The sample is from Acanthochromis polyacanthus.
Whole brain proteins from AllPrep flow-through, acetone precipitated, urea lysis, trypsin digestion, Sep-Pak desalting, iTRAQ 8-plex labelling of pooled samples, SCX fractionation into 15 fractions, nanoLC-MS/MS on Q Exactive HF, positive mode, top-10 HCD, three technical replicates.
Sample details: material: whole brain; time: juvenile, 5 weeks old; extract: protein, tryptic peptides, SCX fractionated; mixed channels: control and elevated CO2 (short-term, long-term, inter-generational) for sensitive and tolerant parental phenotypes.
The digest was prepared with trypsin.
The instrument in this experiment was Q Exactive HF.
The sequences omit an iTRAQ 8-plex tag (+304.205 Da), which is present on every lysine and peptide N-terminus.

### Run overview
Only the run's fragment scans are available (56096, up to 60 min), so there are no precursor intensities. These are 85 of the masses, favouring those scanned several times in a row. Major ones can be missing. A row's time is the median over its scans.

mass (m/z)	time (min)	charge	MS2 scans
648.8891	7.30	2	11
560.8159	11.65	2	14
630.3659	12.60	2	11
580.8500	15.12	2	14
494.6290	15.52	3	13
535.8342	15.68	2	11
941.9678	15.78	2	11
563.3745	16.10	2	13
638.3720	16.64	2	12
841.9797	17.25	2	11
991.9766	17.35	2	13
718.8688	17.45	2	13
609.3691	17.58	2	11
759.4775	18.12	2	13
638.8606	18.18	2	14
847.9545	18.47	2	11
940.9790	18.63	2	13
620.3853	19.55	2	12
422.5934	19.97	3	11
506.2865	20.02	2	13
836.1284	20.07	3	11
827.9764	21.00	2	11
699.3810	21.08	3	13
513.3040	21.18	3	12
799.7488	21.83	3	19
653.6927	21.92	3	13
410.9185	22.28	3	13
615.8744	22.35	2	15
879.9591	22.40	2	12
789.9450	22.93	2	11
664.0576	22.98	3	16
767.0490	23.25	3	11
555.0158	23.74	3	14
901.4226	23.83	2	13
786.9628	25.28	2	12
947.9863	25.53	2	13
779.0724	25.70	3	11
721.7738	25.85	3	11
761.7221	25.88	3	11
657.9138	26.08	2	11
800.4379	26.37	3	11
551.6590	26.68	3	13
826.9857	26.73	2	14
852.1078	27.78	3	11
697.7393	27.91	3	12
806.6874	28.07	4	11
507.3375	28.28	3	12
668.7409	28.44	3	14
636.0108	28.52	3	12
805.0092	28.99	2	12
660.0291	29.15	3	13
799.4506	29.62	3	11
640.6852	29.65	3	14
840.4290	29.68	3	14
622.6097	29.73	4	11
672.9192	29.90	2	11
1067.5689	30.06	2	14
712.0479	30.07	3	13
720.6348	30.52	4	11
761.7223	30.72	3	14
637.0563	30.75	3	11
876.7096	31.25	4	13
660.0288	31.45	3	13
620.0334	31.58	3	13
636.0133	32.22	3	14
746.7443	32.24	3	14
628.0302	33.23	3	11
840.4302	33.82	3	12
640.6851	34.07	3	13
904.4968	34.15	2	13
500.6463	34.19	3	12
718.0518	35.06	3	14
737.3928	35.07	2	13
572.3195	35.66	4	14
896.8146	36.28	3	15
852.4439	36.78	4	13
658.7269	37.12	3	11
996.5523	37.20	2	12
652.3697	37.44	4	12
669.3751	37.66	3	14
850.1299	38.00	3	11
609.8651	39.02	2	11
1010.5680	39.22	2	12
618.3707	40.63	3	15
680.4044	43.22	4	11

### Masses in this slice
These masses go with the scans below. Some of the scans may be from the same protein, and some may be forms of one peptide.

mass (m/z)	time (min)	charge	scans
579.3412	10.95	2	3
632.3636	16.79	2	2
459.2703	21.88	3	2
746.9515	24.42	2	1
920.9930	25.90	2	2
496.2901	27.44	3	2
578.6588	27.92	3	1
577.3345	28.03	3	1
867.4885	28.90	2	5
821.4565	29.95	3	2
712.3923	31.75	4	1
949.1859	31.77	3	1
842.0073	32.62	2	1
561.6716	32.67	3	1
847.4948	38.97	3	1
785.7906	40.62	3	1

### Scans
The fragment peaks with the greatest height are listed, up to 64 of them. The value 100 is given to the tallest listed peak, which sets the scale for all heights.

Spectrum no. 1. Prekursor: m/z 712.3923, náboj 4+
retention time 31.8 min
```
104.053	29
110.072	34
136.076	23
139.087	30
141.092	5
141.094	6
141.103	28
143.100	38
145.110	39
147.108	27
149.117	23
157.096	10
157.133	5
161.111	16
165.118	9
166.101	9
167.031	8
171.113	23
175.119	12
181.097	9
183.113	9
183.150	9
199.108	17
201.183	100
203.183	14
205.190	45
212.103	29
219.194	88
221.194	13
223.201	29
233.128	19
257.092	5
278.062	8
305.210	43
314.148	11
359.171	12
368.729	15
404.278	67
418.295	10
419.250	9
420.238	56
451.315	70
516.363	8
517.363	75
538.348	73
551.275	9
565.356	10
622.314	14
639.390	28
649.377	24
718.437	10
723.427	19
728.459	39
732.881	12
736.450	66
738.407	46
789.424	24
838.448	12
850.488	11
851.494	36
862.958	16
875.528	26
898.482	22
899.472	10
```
Annotation: 451.32 y1 +K; 538.35 y2 +S; 639.39 y3 +T; 736.45 y4 +P; 368.73 y4²⁺; 850.49 y5 +N; 420.24 b1 +D; 551.28 b2 +M; 622.31 b3 +A; 732.88 b10²⁺; 789.42 b11²⁺ +I; 862.96 b12²⁺ +F; 898.48 b13²⁺ +A; 718.44 y4-H2O; 104.05 immonium M; 305.21 intact tag; 851.49 y5 iso1
Best candidate: DMASFNQRPIIFALSNPTSK via the M+1 peak (0.90)
Protein: Malic enzyme (A0A3Q1G3N9)

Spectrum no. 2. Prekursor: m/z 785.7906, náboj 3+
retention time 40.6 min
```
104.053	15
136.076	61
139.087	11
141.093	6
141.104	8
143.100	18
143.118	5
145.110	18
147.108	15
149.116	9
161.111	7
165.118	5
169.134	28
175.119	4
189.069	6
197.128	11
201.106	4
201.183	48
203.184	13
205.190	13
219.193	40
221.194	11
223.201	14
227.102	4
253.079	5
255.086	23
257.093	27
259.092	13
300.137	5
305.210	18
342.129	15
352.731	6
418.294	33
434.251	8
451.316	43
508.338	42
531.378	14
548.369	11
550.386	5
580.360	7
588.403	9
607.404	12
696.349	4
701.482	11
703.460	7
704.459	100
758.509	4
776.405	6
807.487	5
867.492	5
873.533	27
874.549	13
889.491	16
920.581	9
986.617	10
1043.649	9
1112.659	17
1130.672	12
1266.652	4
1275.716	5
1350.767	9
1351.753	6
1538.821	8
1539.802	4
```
Annotation: 451.32 y1 +K; 508.34 y2 +G; 607.40 y3 +V; 704.46 y4 +P; 352.73 y4²⁺; 874.55 y6 +GI; 418.29 b1 +I; 531.38 b2 +L; 588.40 b3 +G; 701.48 b4 +L; 758.51 b5 +G; 873.53 b6 +D; 986.62 b7 +L; 1043.65 b8 +G; 1130.67 b9 +S; 1350.77 b11 +YG; 1538.82 b13 +MG; 1351.75 y11-H2O; 1112.66 b9-H2O; 1275.72 b10-H2O; 169.13 int. PV-CO; 189.07 int. GM; 197.13 int. PV; 104.05 immonium M; 136.08 immonium Y; 305.21 intact tag
Best candidate: ILGLGDLGSYGMGIPVGK (0.99)
Protein: Malic enzyme (A0A3Q1G3N9)

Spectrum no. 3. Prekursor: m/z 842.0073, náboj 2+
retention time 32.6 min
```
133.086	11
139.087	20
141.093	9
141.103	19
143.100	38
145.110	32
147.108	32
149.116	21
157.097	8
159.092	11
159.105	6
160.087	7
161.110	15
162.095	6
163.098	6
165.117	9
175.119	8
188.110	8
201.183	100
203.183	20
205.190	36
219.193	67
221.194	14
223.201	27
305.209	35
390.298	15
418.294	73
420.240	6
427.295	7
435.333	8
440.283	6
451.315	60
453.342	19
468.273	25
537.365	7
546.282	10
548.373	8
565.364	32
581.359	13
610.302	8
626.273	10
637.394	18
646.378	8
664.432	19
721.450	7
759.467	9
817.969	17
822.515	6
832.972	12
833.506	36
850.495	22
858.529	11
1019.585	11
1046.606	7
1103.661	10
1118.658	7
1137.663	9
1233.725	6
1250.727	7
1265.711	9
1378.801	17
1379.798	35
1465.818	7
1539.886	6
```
Annotation: 451.32 y1 +K; 637.39 y2 +W; 833.51 y4 +PV; 1019.59 y6 +GE; 1118.66 y7 +V; 1265.71 y8 +F; 418.29 b1 +L; 565.36 b2 +F; 664.43 b3 +V; 721.45 b4 +G; 850.50 b5 +E; 1046.61 b7 +PV; 390.30 a1; 537.37 a2; 159.09 immonium W; 305.21 intact tag
Best candidate: LFVGEPVWK (0.99)
Protein: Acireductone dioxygenase (ADI1, A0A3Q1FXE7)

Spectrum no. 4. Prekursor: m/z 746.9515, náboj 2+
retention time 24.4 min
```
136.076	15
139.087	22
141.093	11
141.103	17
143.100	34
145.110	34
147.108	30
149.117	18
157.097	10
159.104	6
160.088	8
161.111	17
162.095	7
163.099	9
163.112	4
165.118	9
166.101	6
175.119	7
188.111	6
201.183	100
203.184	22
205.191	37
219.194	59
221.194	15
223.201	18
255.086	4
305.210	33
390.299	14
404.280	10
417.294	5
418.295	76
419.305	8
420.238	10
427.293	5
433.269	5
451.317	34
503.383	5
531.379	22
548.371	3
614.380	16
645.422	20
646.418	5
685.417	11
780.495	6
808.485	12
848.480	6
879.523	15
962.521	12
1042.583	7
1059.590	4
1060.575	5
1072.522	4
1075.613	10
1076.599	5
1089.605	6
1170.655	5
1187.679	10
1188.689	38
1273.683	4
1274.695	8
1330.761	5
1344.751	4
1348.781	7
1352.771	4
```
Annotation: 451.32 y1 +K; 614.38 y2 +Y; 685.42 y3 +A; 848.48 y4 +Y; 962.52 y5 +N; 1075.61 y6 +I; 418.30 b1 +L; 531.38 b2 +I; 645.42 b3 +N; 808.49 b4 +Y; 879.52 b5 +A; 1042.58 b6 +Y; 390.30 a1; 503.38 a2; 780.50 a4; 136.08 immonium Y; 305.21 intact tag
Best candidate: LINYAYK (0.99)
Protein: Malic enzyme (A0A3Q1G3N9)

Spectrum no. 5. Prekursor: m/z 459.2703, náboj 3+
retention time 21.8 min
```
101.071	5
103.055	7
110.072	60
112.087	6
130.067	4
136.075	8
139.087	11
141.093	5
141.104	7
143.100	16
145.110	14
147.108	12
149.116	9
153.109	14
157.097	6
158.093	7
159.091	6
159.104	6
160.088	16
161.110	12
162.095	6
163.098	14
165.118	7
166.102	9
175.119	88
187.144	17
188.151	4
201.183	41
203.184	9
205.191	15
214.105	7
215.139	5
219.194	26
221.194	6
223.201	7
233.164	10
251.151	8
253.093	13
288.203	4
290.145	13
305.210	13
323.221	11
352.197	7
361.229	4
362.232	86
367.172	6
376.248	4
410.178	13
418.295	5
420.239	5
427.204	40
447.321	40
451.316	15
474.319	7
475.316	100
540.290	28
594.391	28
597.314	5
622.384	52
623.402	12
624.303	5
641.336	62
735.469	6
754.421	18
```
Annotation: 175.12 y1 +R; 290.15 y2 +D; 427.20 y3 +H; 214.11 y3²⁺; 540.29 y4 +I; 641.34 y5 +T; 754.42 y6 +I; 362.23 b1 +G; 475.32 b2 +L; 622.38 b3 +F; 735.47 b4 +I; 158.09 y1-NH3; 410.18 y3-NH3; 624.30 y5-NH3; 447.32 a2; 594.39 a3; 187.14 int. IT-CO; 215.14 int. IT; 251.15 int. IH; 253.09 int. HD; 352.20 int. TIH; 110.07 immonium H; 112.09 immonium R-NH3; 305.21 intact tag
Best candidate: GLFITIHDR (0.99)
Protein: Malic enzyme (A0A3Q1G3N9)

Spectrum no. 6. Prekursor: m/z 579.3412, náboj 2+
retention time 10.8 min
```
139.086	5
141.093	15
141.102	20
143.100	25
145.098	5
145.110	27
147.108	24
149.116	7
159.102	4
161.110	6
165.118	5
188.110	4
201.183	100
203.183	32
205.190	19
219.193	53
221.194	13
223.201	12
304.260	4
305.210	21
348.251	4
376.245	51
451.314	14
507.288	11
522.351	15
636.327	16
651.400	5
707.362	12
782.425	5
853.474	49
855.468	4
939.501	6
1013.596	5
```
Annotation: nothing assigned
Best candidate: unidentified

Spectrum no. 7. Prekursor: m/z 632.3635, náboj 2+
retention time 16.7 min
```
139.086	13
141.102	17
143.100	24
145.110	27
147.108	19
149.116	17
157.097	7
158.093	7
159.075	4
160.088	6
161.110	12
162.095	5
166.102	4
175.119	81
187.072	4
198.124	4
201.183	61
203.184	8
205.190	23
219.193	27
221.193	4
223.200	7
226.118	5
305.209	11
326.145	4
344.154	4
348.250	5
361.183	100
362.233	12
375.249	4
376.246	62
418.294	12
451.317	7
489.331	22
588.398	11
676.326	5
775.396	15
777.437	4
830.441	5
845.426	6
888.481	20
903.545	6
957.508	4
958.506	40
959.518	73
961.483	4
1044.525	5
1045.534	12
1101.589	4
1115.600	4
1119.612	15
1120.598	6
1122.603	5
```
Annotation: 175.12 y1 +R; 361.18 y3 +GE; 676.33 y6 +VTD; 775.40 y7 +V; 888.48 y8 +I; 376.25 b1 +A; 489.33 b2 +I; 588.40 b3 +V; 903.55 b6 +VTD; 158.09 y1-NH3; 344.15 y3-NH3; 348.25 a1
Best candidate: AIVVTDGER (0.99)
Protein: Malic enzyme (A0A3Q1G3N9)

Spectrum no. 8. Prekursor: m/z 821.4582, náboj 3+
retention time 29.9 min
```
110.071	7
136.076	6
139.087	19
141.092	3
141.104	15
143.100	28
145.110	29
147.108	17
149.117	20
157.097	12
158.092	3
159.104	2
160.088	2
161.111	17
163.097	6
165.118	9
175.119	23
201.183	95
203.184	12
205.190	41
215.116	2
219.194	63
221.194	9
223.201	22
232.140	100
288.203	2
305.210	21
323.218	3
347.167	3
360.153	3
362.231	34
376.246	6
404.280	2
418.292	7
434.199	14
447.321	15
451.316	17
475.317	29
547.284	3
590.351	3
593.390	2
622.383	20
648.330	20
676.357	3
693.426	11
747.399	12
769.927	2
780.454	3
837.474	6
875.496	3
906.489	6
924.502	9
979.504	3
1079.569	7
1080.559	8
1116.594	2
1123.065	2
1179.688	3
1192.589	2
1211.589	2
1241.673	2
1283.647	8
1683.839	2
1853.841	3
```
Annotation: 175.12 y1 +R; 232.14 y2 +G; 347.17 y3 +D; 434.20 y4 +S; 547.28 y5 +L; 648.33 y6 +T; 747.40 y7 +V; 1179.69 y8 +K; 590.35 y8²⁺; 769.93 y11²⁺ +PFD; 362.23 b1 +G; 475.32 b2 +I; 622.38 b3 +F; 693.43 b4 +A; 780.45 b5 +S; 837.47 b6 +G; 924.50 b7 +S; 1283.65 b10 +PFD; 158.09 y1-NH3; 215.12 y2-NH3; 906.49 b7-H2O; 447.32 a2; 360.15 int. PFD; 305.21 intact tag
Best candidate: GIFASGSPFDKVTLSDGR (0.99)
Protein: Malic enzyme (A0A3Q1G3N9)

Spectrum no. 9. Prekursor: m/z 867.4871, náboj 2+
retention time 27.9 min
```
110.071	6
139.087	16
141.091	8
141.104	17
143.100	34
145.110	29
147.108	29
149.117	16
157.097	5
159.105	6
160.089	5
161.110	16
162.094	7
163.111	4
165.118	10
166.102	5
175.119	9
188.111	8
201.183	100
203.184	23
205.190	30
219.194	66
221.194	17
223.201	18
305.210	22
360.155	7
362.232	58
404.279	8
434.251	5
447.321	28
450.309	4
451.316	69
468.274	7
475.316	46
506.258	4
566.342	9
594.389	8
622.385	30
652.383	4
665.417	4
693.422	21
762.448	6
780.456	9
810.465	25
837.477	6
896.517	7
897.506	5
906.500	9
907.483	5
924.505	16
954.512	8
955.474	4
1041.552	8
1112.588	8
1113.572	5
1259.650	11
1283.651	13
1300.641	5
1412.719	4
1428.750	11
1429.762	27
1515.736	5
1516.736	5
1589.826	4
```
Against scan 8, the neutral mass is about 728.39 Da lighter. Shared peaks include scan 8's b1, b2, b3, b4, b5, b6, b7 and b10.
Annotation: 451.32 y1 +K; 566.34 y2 +D; 810.47 y4 +PF; 897.51 y5 +S; 954.51 y6 +G; 1041.55 y7 +S; 1112.59 y8 +A; 1259.65 y9 +F; 362.23 b1 +G; 475.32 b2 +I; 622.39 b3 +F; 693.42 b4 +A; 780.46 b5 +S; 837.48 b6 +G; 924.51 b7 +S; 1283.65 b10 +PFD; 762.45 b5-H2O; 906.50 b7-H2O; 447.32 a2; 594.39 a3; 896.52 a7; 360.16 int. PFD; 305.21 intact tag
Best candidate: GIFASGSPFDK (0.99)
Protein: Malic enzyme (A0A3Q1G3N9)

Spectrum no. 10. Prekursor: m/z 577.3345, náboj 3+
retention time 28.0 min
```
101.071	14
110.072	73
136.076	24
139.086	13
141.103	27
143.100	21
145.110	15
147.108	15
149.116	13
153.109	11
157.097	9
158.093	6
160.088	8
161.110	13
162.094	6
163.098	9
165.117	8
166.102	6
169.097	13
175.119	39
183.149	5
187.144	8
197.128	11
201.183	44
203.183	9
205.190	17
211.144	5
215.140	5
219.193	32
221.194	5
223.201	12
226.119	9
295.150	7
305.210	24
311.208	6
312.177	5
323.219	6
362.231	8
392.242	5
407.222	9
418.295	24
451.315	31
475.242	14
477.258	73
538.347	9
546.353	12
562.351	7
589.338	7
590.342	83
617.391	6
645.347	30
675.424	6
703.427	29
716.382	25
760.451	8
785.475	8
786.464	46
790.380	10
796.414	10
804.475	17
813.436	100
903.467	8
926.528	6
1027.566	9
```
Annotation: 175.12 y1 +R; 312.18 y2 +H; 475.24 y3 +Y; 645.35 y5 +GI; 716.38 y6 +A; 813.44 y7 +P; 407.22 y7²⁺; 926.53 y8 +L; 1027.57 y9 +T; 362.23 b1 +G; 477.26 b2 +D; 590.34 b3 +L; 703.43 b4 +I; 804.48 b5 +T; 158.09 y1-NH3; 295.15 y2-NH3; 796.41 y7-NH3; 786.46 b5-H2O; 562.35 a3; 141.10 int. PA-CO; 169.10 int. PA; 183.15 int. LP-CO; 187.14 int. IT-CO; 197.13 int. IT-H2O; 211.14 int. LP; 215.14 int. IT; 226.12 int. PAG; 110.07 immonium H; 136.08 immonium Y; 305.21 intact tag
Best candidate: GDLITLPAGIYHR (0.99)
Protein: Acireductone dioxygenase (ADI1, A0A3Q1FXE7)

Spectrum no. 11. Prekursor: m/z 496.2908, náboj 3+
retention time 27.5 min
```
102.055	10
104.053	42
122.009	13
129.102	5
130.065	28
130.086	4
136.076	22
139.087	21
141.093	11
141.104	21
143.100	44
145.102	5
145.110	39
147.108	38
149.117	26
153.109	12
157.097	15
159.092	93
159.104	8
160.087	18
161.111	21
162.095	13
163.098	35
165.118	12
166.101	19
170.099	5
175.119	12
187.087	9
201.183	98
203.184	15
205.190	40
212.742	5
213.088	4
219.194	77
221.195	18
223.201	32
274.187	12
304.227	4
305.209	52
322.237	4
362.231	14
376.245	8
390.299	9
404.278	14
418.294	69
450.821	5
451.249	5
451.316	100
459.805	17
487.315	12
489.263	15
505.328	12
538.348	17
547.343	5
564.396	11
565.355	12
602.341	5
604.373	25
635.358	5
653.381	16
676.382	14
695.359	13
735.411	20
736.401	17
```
Annotation: 451.32 y1 +K; 538.35 y2 +S; 418.29 b1 +I; 604.37 b2 +W; 735.41 b3 +M; 635.36 y3-H2O; 390.30 a1; 104.05 immonium M; 159.09 immonium W; 305.21 intact tag
Best candidate: IWMVDSK (0.99)
Protein: Malic enzyme (A0A3Q1G3N9)

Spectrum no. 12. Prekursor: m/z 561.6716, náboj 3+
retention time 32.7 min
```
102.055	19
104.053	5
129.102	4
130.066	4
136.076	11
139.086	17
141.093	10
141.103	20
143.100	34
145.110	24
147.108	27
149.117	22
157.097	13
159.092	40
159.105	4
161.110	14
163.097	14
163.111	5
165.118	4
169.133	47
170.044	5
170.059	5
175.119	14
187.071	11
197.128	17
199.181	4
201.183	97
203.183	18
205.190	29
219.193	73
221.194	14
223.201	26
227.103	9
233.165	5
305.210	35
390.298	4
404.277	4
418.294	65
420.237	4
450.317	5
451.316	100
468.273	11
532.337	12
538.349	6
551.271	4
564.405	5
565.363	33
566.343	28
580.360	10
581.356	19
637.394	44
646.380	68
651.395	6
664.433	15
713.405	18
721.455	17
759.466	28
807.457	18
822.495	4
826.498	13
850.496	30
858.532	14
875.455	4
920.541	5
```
The same neutral mass as scan 3, in a different charge state and at about the same time. Recurring here: scan 3's b1, b2, b3, b4, b5, y1 and y2.
Annotation: 451.32 y1 +K; 637.39 y2 +W; 418.29 b1 +L; 565.36 b2 +F; 664.43 b3 +V; 721.46 b4 +G; 850.50 b5 +E; 390.30 a1; 822.50 a5; 102.06 immonium E; 159.09 immonium W; 305.21 intact tag
Best candidate: LFVGEPVWK (0.99)
Protein: Acireductone dioxygenase (ADI1, A0A3Q1FXE7)
Apparently also in the isolation window: LNNLVLFDK, 3+, precursor 562.01. Ions: 532.34 b2; 566.34 y2; 646.38 b3; 759.47 b4; 826.50 y4; 858.53 b5

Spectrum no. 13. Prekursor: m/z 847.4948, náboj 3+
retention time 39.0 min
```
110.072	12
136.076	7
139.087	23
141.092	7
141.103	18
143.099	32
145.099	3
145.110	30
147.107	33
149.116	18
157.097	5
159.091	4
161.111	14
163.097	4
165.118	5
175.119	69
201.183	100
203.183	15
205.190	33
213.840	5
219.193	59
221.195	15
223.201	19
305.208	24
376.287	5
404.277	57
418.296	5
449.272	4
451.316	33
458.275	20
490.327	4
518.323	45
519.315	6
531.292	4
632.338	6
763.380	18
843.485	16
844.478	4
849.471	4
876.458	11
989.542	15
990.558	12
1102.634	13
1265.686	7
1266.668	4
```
Annotation: 175.12 y1 +R; 531.29 y4 +LQD; 632.34 y5 +T; 763.38 y6 +M; 876.46 y7 +L; 989.54 y8 +L; 1102.63 y9 +I; 1265.69 y10 +Y; 404.28 b1 +V; 518.32 b2 +N; 843.49 b5 +PLD; 376.29 a1; 490.33 a2; 136.08 immonium Y
Best candidate: VNPLDKYILLMTLQDR (0.99)
Protein: Malic enzyme (A0A3Q1G3N9)

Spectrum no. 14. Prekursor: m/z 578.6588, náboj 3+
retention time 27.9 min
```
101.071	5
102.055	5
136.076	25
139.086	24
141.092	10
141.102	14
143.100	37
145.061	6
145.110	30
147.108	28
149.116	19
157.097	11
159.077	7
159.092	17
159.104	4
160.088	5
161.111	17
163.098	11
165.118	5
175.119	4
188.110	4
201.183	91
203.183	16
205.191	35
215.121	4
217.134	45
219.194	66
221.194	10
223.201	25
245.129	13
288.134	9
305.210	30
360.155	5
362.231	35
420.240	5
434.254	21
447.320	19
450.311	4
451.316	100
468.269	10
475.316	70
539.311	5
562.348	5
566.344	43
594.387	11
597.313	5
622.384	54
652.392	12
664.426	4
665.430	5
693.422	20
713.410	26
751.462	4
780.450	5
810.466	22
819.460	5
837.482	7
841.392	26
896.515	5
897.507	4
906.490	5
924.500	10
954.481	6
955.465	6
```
Same neutral mass as scan 9, in a different charge state and at about the same time. Recurring here: scan 9's b4, b5, b6, b7, y1, y2, y4 and y5.
Annotation: 451.32 y1 +K; 566.34 y2 +D; 713.41 y3 +F; 810.47 y4 +P; 897.51 y5 +S; 362.23 b1 +G; 475.32 b2 +I; 622.38 b3 +F; 693.42 b4 +A; 780.45 b5 +S; 837.48 b6 +G; 924.50 b7 +S; 819.46 b6-H2O; 906.49 b7-H2O; 447.32 a2; 594.39 a3; 665.43 a4; 896.52 a7; 360.16 int. PFD; 305.21 intact tag
Best candidate: GIFASGSPFDK (0.99)
Protein: Malic enzyme (A0A3Q1G3N9)

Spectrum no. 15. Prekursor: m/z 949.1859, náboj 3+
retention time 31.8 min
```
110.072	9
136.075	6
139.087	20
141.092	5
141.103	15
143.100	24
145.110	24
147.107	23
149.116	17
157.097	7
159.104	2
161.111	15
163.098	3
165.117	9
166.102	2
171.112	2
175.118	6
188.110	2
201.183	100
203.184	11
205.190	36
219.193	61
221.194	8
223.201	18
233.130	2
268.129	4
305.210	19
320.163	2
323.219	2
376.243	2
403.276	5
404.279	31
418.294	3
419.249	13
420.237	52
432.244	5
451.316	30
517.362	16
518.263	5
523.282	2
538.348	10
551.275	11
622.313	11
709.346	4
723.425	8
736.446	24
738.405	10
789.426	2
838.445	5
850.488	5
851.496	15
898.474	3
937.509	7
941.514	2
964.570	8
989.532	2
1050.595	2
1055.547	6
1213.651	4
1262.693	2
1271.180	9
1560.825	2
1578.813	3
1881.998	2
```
Annotation: 451.32 y1 +K; 538.35 y2 +S; 736.45 y4 +PT; 850.49 y5 +N; 937.51 y6 +S; 1050.60 y7 +L; 1213.65 y19²⁺; 420.24 b1 +D; 551.28 b2 +M; 622.31 b3 +A; 709.35 b4 +S; 789.43 b11²⁺; 898.47 b13²⁺ +FA; 1055.55 b16²⁺ +LSN; 1560.83 b11-NH3; 989.53 b15-H2O²⁺; 523.28 a2; 305.21 intact tag
Best candidate: DMASFNQRPIIFALSNPTSK (0.99)
Protein: Malic enzyme (A0A3Q1G3N9)

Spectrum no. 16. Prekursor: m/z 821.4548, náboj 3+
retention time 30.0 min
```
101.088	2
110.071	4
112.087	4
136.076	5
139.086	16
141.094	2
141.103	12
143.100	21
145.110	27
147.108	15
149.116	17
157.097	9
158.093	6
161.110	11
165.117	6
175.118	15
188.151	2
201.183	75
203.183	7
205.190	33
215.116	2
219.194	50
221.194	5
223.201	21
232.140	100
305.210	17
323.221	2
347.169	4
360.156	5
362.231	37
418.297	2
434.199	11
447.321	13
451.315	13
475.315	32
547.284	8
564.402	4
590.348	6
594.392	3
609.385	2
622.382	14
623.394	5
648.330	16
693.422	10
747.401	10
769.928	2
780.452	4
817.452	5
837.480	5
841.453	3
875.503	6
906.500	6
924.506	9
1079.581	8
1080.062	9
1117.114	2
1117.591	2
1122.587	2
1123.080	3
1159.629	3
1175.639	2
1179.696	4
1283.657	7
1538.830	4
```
Same precursor as scan 8 and at about the same time. Shared peaks include scan 8's y3, y4, y5, y6, y7, y8, y8²⁺ and y11²⁺.
Annotation: 175.12 y1 +R; 232.14 y2 +G; 347.17 y3 +D; 434.20 y4 +S; 547.28 y5 +L; 648.33 y6 +T; 747.40 y7 +V; 1179.70 y8 +K; 590.35 y8²⁺; 1538.83 y11 +PFD; 769.93 y11²⁺; 362.23 b1 +G; 475.32 b2 +I; 622.38 b3 +F; 693.42 b4 +A; 780.45 b5 +S; 837.48 b6 +G; 924.51 b7 +S; 1283.66 b10 +PFD; 158.09 y1-NH3; 215.12 y2-NH3; 906.50 b7-H2O; 447.32 a2; 594.39 a3; 360.16 int. PFD; 112.09 immonium R-NH3; 305.21 intact tag
Best candidate: GIFASGSPFDKVTLSDGR (0.99)
Protein: Malic enzyme (A0A3Q1G3N9)

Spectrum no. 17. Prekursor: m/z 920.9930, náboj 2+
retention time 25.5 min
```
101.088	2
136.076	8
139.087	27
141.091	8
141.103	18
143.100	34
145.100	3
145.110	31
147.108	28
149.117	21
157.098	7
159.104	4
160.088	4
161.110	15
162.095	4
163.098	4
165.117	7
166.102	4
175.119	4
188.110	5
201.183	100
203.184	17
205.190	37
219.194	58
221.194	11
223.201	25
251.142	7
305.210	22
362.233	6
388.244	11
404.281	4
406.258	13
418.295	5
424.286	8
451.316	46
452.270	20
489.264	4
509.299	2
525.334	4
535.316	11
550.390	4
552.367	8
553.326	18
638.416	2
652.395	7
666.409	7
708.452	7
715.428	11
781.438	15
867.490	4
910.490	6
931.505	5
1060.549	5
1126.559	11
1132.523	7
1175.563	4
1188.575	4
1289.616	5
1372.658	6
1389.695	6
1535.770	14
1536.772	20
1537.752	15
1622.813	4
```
Annotation: 451.32 y1 +K; 552.37 y2 +T; 715.43 y3 +Y; 931.51 y5 +TD; 1060.55 y6 +E; 1175.56 y7 +D; 1389.70 y9 +TL; 553.33 b2 +FT; 666.41 b3 +L; 781.44 b4 +D; 910.49 b5 +E; 1126.56 b7 +TD; 1289.62 b8 +Y; 535.32 b2-H2O; 1372.66 b9-H2O; 424.29 a1; 525.33 a2; 638.42 a3; 136.08 immonium Y; 305.21 intact tag
Best candidate: FTLDETDYTK (0.99)
Protein: Acireductone dioxygenase (ADI1, A0A3Q1FXE7)

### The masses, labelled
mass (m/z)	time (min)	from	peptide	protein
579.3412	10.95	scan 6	not assigned	-
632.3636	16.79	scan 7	AIVVTDGER	Malic enzyme (A0A3Q1G3N9)
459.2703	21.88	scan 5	GLFITIHDR	Malic enzyme (A0A3Q1G3N9)
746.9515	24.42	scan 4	LINYAYK	Malic enzyme (A0A3Q1G3N9)
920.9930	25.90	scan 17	FTLDETDYTK	ADI1
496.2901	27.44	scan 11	IWMVDSK	Malic enzyme (A0A3Q1G3N9)
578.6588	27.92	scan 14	GIFASGSPFDK	Malic enzyme (A0A3Q1G3N9)
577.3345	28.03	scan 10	GDLITLPAGIYHR	ADI1
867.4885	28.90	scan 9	GIFASGSPFDK	Malic enzyme (A0A3Q1G3N9)
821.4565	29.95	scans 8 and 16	GIFASGSPFDKVTLSDGR	Malic enzyme (A0A3Q1G3N9)
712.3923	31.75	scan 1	DMASFNQRPIIFALSNPTSK via the M+1 peak	Malic enzyme (A0A3Q1G3N9)
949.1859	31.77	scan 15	DMASFNQRPIIFALSNPTSK	Malic enzyme (A0A3Q1G3N9)
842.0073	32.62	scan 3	LFVGEPVWK	ADI1
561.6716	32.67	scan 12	LFVGEPVWK	ADI1
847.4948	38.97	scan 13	VNPLDKYILLMTLQDR	Malic enzyme (A0A3Q1G3N9)
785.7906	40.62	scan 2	ILGLGDLGSYGMGIPVGK	Malic enzyme (A0A3Q1G3N9)

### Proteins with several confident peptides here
- Scans 1, 2, 4, 5, 7, 8, 9, 11, 13, 14, 15 and 16: 9 peptides of Malic enzyme (A0A3Q1G3N9). These scans cover residues 113-128, 169-177, 194-220, 378-384, 440-459, 475-492 and 564-570 of its 616 residues.
- Scans 3, 10, 12 and 17: 3 peptides of Acireductone dioxygenase (ADI1, A0A3Q1FXE7). These scans cover residues 123-145 and 149-157 of its 179 residues.